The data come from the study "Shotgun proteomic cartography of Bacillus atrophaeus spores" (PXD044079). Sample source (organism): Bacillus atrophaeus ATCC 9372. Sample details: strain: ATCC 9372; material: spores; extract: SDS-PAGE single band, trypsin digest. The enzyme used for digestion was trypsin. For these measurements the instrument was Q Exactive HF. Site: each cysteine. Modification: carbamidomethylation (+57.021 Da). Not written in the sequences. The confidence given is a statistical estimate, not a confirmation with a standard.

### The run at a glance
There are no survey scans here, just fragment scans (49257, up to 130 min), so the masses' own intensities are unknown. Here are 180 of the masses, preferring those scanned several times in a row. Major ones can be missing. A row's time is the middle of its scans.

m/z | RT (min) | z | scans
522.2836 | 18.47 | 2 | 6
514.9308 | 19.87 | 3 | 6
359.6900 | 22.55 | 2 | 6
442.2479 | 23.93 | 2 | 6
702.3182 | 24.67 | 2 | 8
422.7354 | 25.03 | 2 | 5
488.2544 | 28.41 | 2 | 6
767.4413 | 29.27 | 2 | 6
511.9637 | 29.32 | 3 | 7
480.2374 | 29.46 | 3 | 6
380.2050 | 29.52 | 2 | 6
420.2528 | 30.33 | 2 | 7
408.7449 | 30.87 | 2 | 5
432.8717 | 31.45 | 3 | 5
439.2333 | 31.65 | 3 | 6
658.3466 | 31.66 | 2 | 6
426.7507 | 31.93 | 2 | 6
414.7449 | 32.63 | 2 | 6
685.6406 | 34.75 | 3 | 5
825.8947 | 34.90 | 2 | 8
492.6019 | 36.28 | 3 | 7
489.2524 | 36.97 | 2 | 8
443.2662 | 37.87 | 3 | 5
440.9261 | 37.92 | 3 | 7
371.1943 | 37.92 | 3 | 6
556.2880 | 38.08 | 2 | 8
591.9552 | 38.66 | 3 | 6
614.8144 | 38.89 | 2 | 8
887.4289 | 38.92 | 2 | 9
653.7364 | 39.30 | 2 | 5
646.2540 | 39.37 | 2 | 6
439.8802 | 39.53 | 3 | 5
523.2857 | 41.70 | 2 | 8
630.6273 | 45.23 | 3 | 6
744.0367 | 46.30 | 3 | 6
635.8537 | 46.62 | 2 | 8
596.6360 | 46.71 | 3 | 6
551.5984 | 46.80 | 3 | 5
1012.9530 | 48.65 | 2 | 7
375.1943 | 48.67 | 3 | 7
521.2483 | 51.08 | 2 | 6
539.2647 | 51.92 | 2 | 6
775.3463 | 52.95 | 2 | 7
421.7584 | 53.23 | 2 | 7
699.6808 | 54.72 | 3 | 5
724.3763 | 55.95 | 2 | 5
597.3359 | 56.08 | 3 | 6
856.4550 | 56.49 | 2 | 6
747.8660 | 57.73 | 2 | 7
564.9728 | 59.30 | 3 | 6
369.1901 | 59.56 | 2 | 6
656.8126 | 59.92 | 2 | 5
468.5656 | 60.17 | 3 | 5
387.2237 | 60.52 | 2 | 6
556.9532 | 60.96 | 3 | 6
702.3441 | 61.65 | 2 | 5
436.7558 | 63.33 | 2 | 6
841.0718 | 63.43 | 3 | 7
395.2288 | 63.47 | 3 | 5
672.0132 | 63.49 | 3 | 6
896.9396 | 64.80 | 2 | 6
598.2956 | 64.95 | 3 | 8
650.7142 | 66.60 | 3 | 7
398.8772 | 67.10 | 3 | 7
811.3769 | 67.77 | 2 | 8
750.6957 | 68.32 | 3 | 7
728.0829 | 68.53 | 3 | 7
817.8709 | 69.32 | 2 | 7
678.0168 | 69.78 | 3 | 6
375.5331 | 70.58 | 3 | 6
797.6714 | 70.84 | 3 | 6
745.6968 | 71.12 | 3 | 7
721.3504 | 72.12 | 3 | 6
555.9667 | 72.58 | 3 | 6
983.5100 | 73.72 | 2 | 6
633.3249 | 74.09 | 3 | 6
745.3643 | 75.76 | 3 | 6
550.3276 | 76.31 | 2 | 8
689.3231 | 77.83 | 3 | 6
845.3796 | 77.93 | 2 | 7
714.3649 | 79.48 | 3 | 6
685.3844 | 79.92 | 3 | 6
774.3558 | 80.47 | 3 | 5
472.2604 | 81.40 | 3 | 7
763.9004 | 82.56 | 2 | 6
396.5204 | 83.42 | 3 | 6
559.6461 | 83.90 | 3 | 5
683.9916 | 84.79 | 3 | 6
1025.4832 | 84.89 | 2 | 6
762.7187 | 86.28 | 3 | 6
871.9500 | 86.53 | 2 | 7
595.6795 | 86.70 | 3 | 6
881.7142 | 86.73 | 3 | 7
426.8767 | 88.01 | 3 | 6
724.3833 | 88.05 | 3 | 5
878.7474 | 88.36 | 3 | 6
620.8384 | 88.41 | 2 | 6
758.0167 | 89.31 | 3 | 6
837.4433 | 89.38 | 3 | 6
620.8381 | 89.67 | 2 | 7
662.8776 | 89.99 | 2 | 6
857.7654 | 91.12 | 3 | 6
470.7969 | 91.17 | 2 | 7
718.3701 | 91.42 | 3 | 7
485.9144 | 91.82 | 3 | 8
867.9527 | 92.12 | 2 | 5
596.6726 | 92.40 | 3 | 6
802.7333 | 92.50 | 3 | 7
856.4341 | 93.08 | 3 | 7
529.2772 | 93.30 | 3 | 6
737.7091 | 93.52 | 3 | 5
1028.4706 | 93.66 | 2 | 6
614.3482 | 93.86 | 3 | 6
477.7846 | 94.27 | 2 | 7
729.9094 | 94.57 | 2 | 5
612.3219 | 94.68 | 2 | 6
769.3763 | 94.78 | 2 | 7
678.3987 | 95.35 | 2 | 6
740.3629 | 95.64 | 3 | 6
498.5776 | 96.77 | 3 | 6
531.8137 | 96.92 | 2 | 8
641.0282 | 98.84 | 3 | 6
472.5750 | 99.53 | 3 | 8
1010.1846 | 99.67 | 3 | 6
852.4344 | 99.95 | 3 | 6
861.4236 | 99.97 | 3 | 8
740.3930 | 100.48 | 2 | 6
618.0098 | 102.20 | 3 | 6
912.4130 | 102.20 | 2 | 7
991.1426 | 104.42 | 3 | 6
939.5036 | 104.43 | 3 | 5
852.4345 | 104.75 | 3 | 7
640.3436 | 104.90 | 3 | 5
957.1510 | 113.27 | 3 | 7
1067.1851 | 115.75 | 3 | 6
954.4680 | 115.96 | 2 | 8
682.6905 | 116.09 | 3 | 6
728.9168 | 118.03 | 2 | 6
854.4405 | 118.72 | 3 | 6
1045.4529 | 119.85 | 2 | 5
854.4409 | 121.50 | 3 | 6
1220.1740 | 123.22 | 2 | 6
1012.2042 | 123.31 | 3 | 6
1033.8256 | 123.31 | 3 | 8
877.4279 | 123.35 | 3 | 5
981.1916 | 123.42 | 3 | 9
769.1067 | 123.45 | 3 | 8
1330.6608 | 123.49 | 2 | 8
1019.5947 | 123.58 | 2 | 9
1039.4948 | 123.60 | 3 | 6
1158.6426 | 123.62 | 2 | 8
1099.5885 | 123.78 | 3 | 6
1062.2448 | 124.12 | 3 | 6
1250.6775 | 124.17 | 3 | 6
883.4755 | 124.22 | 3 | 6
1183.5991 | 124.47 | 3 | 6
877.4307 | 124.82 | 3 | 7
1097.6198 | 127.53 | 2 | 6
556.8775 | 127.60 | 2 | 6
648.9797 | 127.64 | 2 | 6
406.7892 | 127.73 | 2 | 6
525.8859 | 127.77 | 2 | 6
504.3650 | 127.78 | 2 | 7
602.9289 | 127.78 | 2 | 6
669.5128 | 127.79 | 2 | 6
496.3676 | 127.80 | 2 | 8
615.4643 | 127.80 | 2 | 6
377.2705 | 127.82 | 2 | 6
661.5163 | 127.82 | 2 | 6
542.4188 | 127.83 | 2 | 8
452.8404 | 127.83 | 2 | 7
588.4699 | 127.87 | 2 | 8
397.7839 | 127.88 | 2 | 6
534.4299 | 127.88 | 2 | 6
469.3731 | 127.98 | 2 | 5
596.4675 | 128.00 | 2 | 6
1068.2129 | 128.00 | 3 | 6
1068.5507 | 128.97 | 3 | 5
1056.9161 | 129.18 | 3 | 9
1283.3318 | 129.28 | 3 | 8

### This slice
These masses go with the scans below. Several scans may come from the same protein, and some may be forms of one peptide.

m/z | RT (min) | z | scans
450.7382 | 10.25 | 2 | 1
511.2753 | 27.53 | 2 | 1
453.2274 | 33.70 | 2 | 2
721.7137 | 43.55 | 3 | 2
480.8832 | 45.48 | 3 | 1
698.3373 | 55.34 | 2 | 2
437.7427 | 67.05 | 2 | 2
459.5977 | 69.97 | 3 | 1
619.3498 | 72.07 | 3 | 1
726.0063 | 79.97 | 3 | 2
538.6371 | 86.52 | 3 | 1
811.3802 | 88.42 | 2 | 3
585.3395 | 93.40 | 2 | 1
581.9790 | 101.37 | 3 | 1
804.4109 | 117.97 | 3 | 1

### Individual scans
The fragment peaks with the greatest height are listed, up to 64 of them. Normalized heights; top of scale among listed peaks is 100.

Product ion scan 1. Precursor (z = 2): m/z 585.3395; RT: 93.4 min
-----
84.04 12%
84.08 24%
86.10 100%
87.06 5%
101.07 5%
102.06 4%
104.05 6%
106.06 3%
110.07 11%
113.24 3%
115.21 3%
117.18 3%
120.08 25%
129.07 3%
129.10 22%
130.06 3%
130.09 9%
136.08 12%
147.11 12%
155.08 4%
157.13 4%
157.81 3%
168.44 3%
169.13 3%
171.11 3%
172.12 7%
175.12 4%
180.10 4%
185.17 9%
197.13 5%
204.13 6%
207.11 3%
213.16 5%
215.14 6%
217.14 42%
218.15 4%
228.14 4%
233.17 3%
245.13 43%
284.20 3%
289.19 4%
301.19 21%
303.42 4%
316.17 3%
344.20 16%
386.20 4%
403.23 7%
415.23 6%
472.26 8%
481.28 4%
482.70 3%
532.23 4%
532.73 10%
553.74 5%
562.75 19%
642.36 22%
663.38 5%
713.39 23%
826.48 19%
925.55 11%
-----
Leading candidate: MLVLAGLGNPGK
Probability: 99%
From: Peptidyl-tRNA hydrolase (pth, A0ABN3ZKI4)
Annotated peaks: immonium K-NH3 = 84.08 | immonium L/I = 86.10 | immonium N = 87.06 | int AG-CO = 101.07 | immonium M = 104.05 | int AG = 129.07 | y1-H2O = 129.10 | y1-NH3 = 130.09 | y1 = 147.11 | int PG = 155.08 | int GL = 171.11 | int LV-CO = 185.17 | y2 = 204.13 | int LV = 213.16 | a2 = 217.14 | int GLG = 228.14 | b2 = 245.13 | int VLA = 284.20 | y3 = 301.19 | b3 = 344.20 | y4 = 415.23 | y5 = 472.26 | y7 = 642.36 | y8 = 713.39 | y9 = 826.48 | y10 = 925.55

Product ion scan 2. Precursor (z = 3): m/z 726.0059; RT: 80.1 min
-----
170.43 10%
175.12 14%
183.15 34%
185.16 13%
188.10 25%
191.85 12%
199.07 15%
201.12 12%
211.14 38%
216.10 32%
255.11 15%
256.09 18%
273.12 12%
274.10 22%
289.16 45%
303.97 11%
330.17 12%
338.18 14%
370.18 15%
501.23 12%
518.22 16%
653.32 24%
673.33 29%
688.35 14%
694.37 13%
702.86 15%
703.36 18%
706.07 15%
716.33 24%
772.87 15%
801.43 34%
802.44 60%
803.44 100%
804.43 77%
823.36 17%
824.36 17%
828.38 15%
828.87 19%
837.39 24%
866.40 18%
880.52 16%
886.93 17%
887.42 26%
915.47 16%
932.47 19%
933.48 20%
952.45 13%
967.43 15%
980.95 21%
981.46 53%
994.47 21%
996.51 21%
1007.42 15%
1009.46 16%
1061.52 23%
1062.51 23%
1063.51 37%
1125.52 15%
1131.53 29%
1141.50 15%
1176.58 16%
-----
Leading candidate: NTGMVELYHHQYLWDNR
Probability: 99%
From: Phytanoyl-CoA dioxygenase (BATR1942_20830, A0ABM5M4N1)
Annotated peaks: y1 = 175.12 | a2 = 188.10 | b2-NH3 = 199.07 | b2 = 216.10 | b3-H2O = 255.11 | b3-NH3 = 256.09 | b3 = 273.12 | y2 = 289.16 | y5 = 703.36 | y10++ = 716.33 | y11++ = 772.87 | y12-H2O++ = 828.38 | y12-NH3++ = 828.87 | y12++ = 837.39 | y6 = 866.40 | y13++ = 886.93 | y14++ = 952.45 | y15++ = 980.95 | y7 = 994.47 | y8 = 1131.53

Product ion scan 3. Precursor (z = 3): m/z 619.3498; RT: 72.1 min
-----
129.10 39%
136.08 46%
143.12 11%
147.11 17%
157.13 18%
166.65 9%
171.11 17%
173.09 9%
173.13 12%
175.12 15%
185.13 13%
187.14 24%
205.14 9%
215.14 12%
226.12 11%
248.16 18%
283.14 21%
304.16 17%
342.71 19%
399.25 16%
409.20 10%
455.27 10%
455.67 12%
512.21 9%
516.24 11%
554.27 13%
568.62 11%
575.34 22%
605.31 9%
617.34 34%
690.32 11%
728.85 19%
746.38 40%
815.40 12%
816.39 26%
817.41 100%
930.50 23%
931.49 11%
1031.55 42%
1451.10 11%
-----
Leading candidate: NKKNNILTIAESLNQR
Probability: 90%
From: Phytanoyl-CoA dioxygenase (BATR1942_20830, A0ABM5M4N1)
Annotated peaks: y1 = 175.12 | b2-NH3 = 226.12 | y5 = 617.34 | y6 = 746.38 | y7 = 817.41 | y8 = 930.50 | y9 = 1031.55

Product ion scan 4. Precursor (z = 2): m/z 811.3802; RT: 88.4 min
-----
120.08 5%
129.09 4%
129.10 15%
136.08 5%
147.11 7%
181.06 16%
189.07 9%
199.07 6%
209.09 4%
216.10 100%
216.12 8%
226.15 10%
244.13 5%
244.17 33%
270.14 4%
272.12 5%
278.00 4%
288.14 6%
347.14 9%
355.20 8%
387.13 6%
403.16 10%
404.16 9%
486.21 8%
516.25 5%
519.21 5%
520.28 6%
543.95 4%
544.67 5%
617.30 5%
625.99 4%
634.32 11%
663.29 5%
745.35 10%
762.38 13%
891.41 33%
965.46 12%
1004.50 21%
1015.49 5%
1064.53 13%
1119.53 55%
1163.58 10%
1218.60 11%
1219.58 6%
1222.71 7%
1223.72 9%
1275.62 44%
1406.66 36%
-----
Leading candidate: SQMGVDIEQNFEPK
Probability: 99%
From: DNA topoisomerase 1 (topA, A0ABM5LW71)
Annotated peaks: immonium F = 120.08 | y1-H2O = 129.10 | y1 = 147.11 | int MG = 189.07 | b2-NH3 = 199.07 | b2 = 216.10 | y2-H2O = 226.15 | y2 = 244.17 | int GVD = 272.12 | b3 = 347.14 | y3-H2O = 355.20 | b4-NH3 = 387.13 | int MGVD = 403.16 | b4 = 404.16 | int DIEQ = 486.21 | y4 = 520.28 | y5 = 634.32 | y6-NH3 = 745.35 | y6 = 762.38 | y7 = 891.41 | y8 = 1004.50 | y9 = 1119.53 | y10 = 1218.60 | y11 = 1275.62 | y12 = 1406.66

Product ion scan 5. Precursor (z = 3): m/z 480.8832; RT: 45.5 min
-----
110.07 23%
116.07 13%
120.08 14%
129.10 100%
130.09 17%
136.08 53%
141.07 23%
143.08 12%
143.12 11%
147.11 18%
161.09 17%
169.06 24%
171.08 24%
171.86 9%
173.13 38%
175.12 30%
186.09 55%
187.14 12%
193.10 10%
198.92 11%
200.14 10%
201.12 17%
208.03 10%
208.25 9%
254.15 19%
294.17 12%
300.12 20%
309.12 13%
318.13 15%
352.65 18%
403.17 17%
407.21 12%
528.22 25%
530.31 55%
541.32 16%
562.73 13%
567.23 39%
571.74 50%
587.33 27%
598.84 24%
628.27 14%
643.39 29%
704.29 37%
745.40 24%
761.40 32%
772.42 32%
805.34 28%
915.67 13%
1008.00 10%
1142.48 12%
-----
Leading candidate: ANISSYTHCMTR
Probability: 99%
From: Sugar phosphotransferase enzyme II (BATR1942_19490, A0ABM5M3S2)
Annotated peaks: immonium H = 110.07 | immonium Y = 136.08 | b2-NH3 = 169.06 | y1 = 175.12 | b2 = 186.09 | y5++ = 352.65 | y6++ = 403.17 | y3 = 407.21 | y8++ = 528.22 | y9-H2O++ = 562.73 | y4 = 567.23 | y9++ = 571.74 | y10++ = 628.27 | y5 = 704.29 | y6 = 805.34 | y9 = 1142.48

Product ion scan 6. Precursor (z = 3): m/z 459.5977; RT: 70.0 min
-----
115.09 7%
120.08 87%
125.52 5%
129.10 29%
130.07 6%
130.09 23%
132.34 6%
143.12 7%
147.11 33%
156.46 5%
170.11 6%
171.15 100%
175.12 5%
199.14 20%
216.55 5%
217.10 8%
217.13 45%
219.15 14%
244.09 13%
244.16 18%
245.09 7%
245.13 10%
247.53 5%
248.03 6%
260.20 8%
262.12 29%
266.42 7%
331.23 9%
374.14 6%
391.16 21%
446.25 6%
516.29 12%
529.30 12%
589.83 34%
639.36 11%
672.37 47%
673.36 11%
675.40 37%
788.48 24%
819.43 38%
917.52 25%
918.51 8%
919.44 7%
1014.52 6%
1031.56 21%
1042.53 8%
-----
Leading candidate: VVFNEITKDAIK
Probability: 99%
From: DNA topoisomerase 1 (topA, A0ABM5LW71)
Annotated peaks: immonium F = 120.08 | y1-H2O = 129.10 | y1-NH3 = 130.09 | y1 = 147.11 | a2 = 171.15 | b2 = 199.14 | int NE = 244.09 | y2 = 260.20 | int FN = 262.12 | y3 = 331.23 | int FNE = 391.16 | y4 = 446.25 | y9++ = 516.29 | y10++ = 589.83 | y11++ = 639.36 | y6 = 675.40 | y7 = 788.48 | y8 = 917.52 | y9 = 1031.56

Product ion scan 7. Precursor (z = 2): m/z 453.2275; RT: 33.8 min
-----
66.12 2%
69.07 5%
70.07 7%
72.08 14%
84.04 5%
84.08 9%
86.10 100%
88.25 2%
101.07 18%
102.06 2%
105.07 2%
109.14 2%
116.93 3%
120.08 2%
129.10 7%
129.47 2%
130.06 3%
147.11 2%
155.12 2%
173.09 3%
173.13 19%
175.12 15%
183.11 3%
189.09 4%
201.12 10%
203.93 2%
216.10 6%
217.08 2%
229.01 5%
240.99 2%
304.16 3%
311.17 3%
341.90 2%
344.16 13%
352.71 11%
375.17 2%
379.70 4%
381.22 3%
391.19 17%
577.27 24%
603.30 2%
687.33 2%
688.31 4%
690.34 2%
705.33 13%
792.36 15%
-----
Leading candidate: ISQWSER
Probability: 99%
From: Phytanoyl-CoA dioxygenase (BATR1942_20830, A0ABM5M4N1)
Annotated peaks: immonium E-H2O = 84.04 | immonium L/I = 86.10 | immonium Q = 101.07 | immonium E = 102.06 | a2 = 173.13 | y1 = 175.12 | b2-H2O = 183.11 | int SE-CO = 189.09 | b2 = 201.12 | int SQ = 216.10 | int SE = 217.08 | y2 = 304.16 | b3-H2O = 311.17 | y5-H2O++ = 344.16 | y3 = 391.19 | y4 = 577.27 | y5-NH3 = 688.31 | y5 = 705.33 | y6 = 792.36

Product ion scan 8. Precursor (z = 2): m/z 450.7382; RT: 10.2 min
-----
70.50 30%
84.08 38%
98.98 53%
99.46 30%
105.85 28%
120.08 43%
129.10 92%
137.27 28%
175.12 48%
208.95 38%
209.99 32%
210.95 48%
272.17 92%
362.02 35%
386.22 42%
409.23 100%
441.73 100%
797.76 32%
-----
Leading candidate: ESFKHPR
Probability: 98%
From: DNA topoisomerase 1 (topA, A0ABM5LW71)
Annotated peaks: immonium K-NH3 = 84.08 | immonium F = 120.08 | y1 = 175.12 | y2 = 272.17 | y6++ = 386.22 | y3 = 409.23 | prec-H2O++ = 441.73

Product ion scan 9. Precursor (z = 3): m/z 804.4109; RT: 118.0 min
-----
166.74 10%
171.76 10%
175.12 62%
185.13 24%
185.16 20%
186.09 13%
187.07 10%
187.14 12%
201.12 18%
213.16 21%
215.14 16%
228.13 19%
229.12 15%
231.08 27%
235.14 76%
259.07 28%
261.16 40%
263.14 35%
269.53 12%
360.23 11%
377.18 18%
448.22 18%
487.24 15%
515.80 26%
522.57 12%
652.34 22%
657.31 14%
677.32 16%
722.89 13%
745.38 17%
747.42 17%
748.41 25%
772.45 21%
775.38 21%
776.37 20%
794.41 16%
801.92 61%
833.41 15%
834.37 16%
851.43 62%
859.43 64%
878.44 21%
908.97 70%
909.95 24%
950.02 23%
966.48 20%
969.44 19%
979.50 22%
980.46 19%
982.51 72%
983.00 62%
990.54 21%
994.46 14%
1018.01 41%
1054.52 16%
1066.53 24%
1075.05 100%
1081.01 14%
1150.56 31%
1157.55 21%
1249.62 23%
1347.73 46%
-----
Leading candidate: VYNAFVDIWGTDRLWATIDR
Probability: 99%
From: Phytanoyl-CoA dioxygenase (BATR1942_20830, A0ABM5M4N1)
Annotated peaks: y1 = 175.12 | int NA = 186.09 | int TI-CO = 187.14 | int DI-CO = 201.12 | int TI = 215.14 | int DI = 229.12 | a2 = 235.14 | b2 = 263.14 | b3 = 377.18 | b4 = 448.22 | y4-NH3 = 487.24 | y8++ = 515.80 | y11++ = 652.34 | b6-NH3 = 677.32 | y12++ = 745.38 | y13++ = 801.92 | y14++ = 859.43 | y15++ = 908.97 | b15-H2O++ = 909.95 | y16++ = 982.51 | y17++ = 1018.01 | y18-NH3++ = 1066.53 | y18++ = 1075.05

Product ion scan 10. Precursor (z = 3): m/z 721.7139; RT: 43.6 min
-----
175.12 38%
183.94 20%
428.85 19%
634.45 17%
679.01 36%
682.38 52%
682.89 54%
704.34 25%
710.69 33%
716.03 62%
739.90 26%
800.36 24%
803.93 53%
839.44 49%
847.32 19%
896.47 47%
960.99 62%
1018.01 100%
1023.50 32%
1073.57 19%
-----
Leading candidate: KNENAQDAHEAIRPTSILR
Probability: 90%
From: DNA topoisomerase 1 (topA, A0ABM5LW71)
Annotated peaks: y1 = 175.12 | y18+++ = 679.01 | y12++ = 682.38 | y12++ isotope = 682.89 | prec-NH3+++ = 716.03 | y13++ = 739.90 | y14++ = 803.93 | y15++ = 839.44 | y16++ = 896.47 | y17++ = 960.99 | y18++ = 1018.01

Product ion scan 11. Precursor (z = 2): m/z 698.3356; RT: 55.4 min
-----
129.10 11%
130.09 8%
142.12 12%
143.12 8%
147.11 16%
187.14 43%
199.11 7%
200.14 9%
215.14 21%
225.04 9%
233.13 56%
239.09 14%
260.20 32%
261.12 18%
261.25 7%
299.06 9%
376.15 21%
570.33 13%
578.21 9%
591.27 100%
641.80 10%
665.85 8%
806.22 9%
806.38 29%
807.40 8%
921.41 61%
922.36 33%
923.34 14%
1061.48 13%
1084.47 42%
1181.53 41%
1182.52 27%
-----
Leading candidate: ITPYDSDQTDIK
Probability: 99%
From: Sugar phosphotransferase enzyme II (BATR1942_19490, A0ABM5M3S2)
Annotated peaks: y1-H2O = 129.10 | y1-NH3 = 130.09 | y1 = 147.11 | a2 = 187.14 | int TP = 199.11 | b2 = 215.14 | int PY-CO = 233.13 | y2 = 260.20 | int PY = 261.12 | int PYD = 376.15 | y10++ = 591.27 | y11++ = 641.80 | y7 = 806.38 | y8 = 921.41 | y9 = 1084.47 | y10 = 1181.53

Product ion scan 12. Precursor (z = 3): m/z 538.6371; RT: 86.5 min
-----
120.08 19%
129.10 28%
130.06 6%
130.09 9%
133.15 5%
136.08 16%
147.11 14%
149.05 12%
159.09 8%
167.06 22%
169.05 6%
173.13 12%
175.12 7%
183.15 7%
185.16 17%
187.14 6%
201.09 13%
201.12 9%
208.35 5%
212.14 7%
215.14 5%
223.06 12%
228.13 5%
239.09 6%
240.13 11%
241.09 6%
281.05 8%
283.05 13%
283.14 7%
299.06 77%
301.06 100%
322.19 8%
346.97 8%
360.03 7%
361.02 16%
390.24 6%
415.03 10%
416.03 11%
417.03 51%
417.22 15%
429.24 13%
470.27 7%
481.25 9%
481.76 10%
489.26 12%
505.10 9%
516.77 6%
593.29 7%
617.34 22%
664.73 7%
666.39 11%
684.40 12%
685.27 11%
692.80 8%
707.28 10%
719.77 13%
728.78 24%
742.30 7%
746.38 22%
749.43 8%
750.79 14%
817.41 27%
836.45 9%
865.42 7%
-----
Compared with scan 3, the neutral mass is about 242.14 Da lighter. The peaks in common include that scan's y1, y5, y6 and y7.
Leading candidate: KNNILTIAESLNQR
Probability: 90%
From: Phytanoyl-CoA dioxygenase (BATR1942_20830, A0ABM5M4N1)
Annotated peaks: y1 = 175.12 | b7-H2O++ = 390.24 | y3 = 417.22 | b4 = 470.27 | y5 = 617.34 | b6-H2O = 666.39 | b6 = 684.40 | y6 = 746.38 | y7 = 817.41

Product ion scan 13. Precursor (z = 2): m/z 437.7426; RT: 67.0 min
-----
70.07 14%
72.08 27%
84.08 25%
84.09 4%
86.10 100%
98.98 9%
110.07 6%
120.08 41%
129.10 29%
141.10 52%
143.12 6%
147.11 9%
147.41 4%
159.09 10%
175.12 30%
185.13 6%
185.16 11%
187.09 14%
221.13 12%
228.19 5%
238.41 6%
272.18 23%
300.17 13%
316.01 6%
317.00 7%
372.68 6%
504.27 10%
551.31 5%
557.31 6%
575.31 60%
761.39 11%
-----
Leading candidate: LWATIDR
Probability: 99%
From: Phytanoyl-CoA dioxygenase (BATR1942_20830, A0ABM5M4N1)
Annotated peaks: immonium L/I = 86.10 | immonium W = 159.09 | y1 = 175.12 | a2 = 272.18 | b2 = 300.17 | y6-NH3++ = 372.68 | y4 = 504.27 | y5 = 575.31 | y6 = 761.39

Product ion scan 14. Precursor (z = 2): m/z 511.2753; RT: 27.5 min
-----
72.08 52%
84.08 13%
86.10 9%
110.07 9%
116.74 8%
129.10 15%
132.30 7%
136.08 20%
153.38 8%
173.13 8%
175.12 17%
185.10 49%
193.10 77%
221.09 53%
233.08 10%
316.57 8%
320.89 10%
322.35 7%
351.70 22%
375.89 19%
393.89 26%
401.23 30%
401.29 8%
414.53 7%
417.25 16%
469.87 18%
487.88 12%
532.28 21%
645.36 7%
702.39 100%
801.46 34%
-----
Leading candidate: GYVGLDNKR
Probability: 99%
From: DNA topoisomerase 1 (topA, A0ABM5LW71)
Annotated peaks: immonium V = 72.08 | immonium K-NH3 = 84.08 | immonium L/I = 86.10 | immonium Y = 136.08 | y1 = 175.12 | a2 = 193.10 | b2 = 221.09 | y6++ = 351.70 | y7++ = 401.23 | y3 = 417.25 | y4 = 532.28 | y5 = 645.36 | y6 = 702.39 | y7 = 801.46

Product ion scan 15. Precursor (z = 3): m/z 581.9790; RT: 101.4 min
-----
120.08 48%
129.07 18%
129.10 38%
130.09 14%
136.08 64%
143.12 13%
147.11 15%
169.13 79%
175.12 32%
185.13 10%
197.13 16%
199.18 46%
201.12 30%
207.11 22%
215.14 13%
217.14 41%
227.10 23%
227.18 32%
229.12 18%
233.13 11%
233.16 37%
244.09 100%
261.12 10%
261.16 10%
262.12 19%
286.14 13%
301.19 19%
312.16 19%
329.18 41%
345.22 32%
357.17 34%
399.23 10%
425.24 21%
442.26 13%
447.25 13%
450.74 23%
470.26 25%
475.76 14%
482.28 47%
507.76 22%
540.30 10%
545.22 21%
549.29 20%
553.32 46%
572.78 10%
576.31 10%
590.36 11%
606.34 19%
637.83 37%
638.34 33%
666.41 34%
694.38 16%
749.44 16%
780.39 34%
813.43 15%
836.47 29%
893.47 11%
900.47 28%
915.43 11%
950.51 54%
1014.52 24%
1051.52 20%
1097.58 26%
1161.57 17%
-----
Leading candidate: AGDLLIFNSM(+15.99)LAHGIR
Probability: 99%
From: Phytanoyl-CoA dioxygenase (BATR1942_20830, A0ABM5M4N1)
Annotated peaks: immonium F = 120.08 | b2 = 129.07 | y1 = 175.12 | y4-NH3++ = 233.13 | b3 = 244.09 | int GDL = 286.14 | a4 = 329.18 | y3 = 345.22 | b4 = 357.17 | int GDLL = 399.23 | a5 = 442.26 | y8++ = 450.74 | b5 = 470.26 | y4 = 482.28 | y9++ = 507.76 | y5 = 553.32 | y10-NH3++ = 572.78 | prec-NH3+++ = 576.31 | y11++ = 637.83 | y6 = 666.41 | y12++ = 694.38 | y7-CH4SO = 749.44 | y7 = 813.43 | y8-CH4SO = 836.47 | y8 = 900.47 | y9-CH4SO = 950.51 | y9 = 1014.52 | y10-CH4SO = 1097.58 | y10 = 1161.57

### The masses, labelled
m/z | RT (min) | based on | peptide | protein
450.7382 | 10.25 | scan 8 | ESFKHPR | topA
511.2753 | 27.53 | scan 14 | GYVGLDNKR | topA
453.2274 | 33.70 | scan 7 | ISQWSER | Phytanoyl-CoA dioxygenase (A0ABM5M4N1)
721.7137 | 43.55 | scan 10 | KNENAQDAHEAIRPTSILR | topA
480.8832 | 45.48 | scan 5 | ANISSYTHCMTR | Sugar phosphotransferase enzyme II (A0ABM5M3S2)
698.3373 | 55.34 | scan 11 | ITPYDSDQTDIK | Sugar phosphotransferase enzyme II (A0ABM5M3S2)
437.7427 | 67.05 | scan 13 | LWATIDR | Phytanoyl-CoA dioxygenase (A0ABM5M4N1)
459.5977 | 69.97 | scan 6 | VVFNEITKDAIK | topA
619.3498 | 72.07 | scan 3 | NKKNNILTIAESLNQR | Phytanoyl-CoA dioxygenase (A0ABM5M4N1)
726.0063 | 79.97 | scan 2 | NTGMVELYHHQYLWDNR | Phytanoyl-CoA dioxygenase (A0ABM5M4N1)
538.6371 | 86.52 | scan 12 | KNNILTIAESLNQR | Phytanoyl-CoA dioxygenase (A0ABM5M4N1)
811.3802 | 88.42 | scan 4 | SQMGVDIEQNFEPK | topA
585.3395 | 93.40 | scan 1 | MLVLAGLGNPGK | pth
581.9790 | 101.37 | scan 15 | AGDLLIFNSM(+15.99)LAHGIR | Phytanoyl-CoA dioxygenase (A0ABM5M4N1)
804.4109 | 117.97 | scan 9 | VYNAFVDIWGTDRLWATIDR | Phytanoyl-CoA dioxygenase (A0ABM5M4N1)

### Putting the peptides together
- Scans 2, 3, 7, 9, 12, 13 and 15: 7 peptides of Phytanoyl-CoA dioxygenase (BATR1942_20830, A0ABM5M4N1). These scans cover residues 2-17, 87-103, 108-127, 215-230 and 260-266 of its 304 residues.
- Scans 4, 6, 8, 10 and 14: 5 peptides of DNA topoisomerase 1 (topA, A0ABM5LW71). These scans cover residues 40-53, 108-126, 336-354 and 491-499 of its 691 residues.
- Scans 5 and 11: 2 peptides of Sugar phosphotransferase enzyme II (BATR1942_19490, A0ABM5M3S2). These scans cover residues 22-33 and 36-47 of its 455 residues.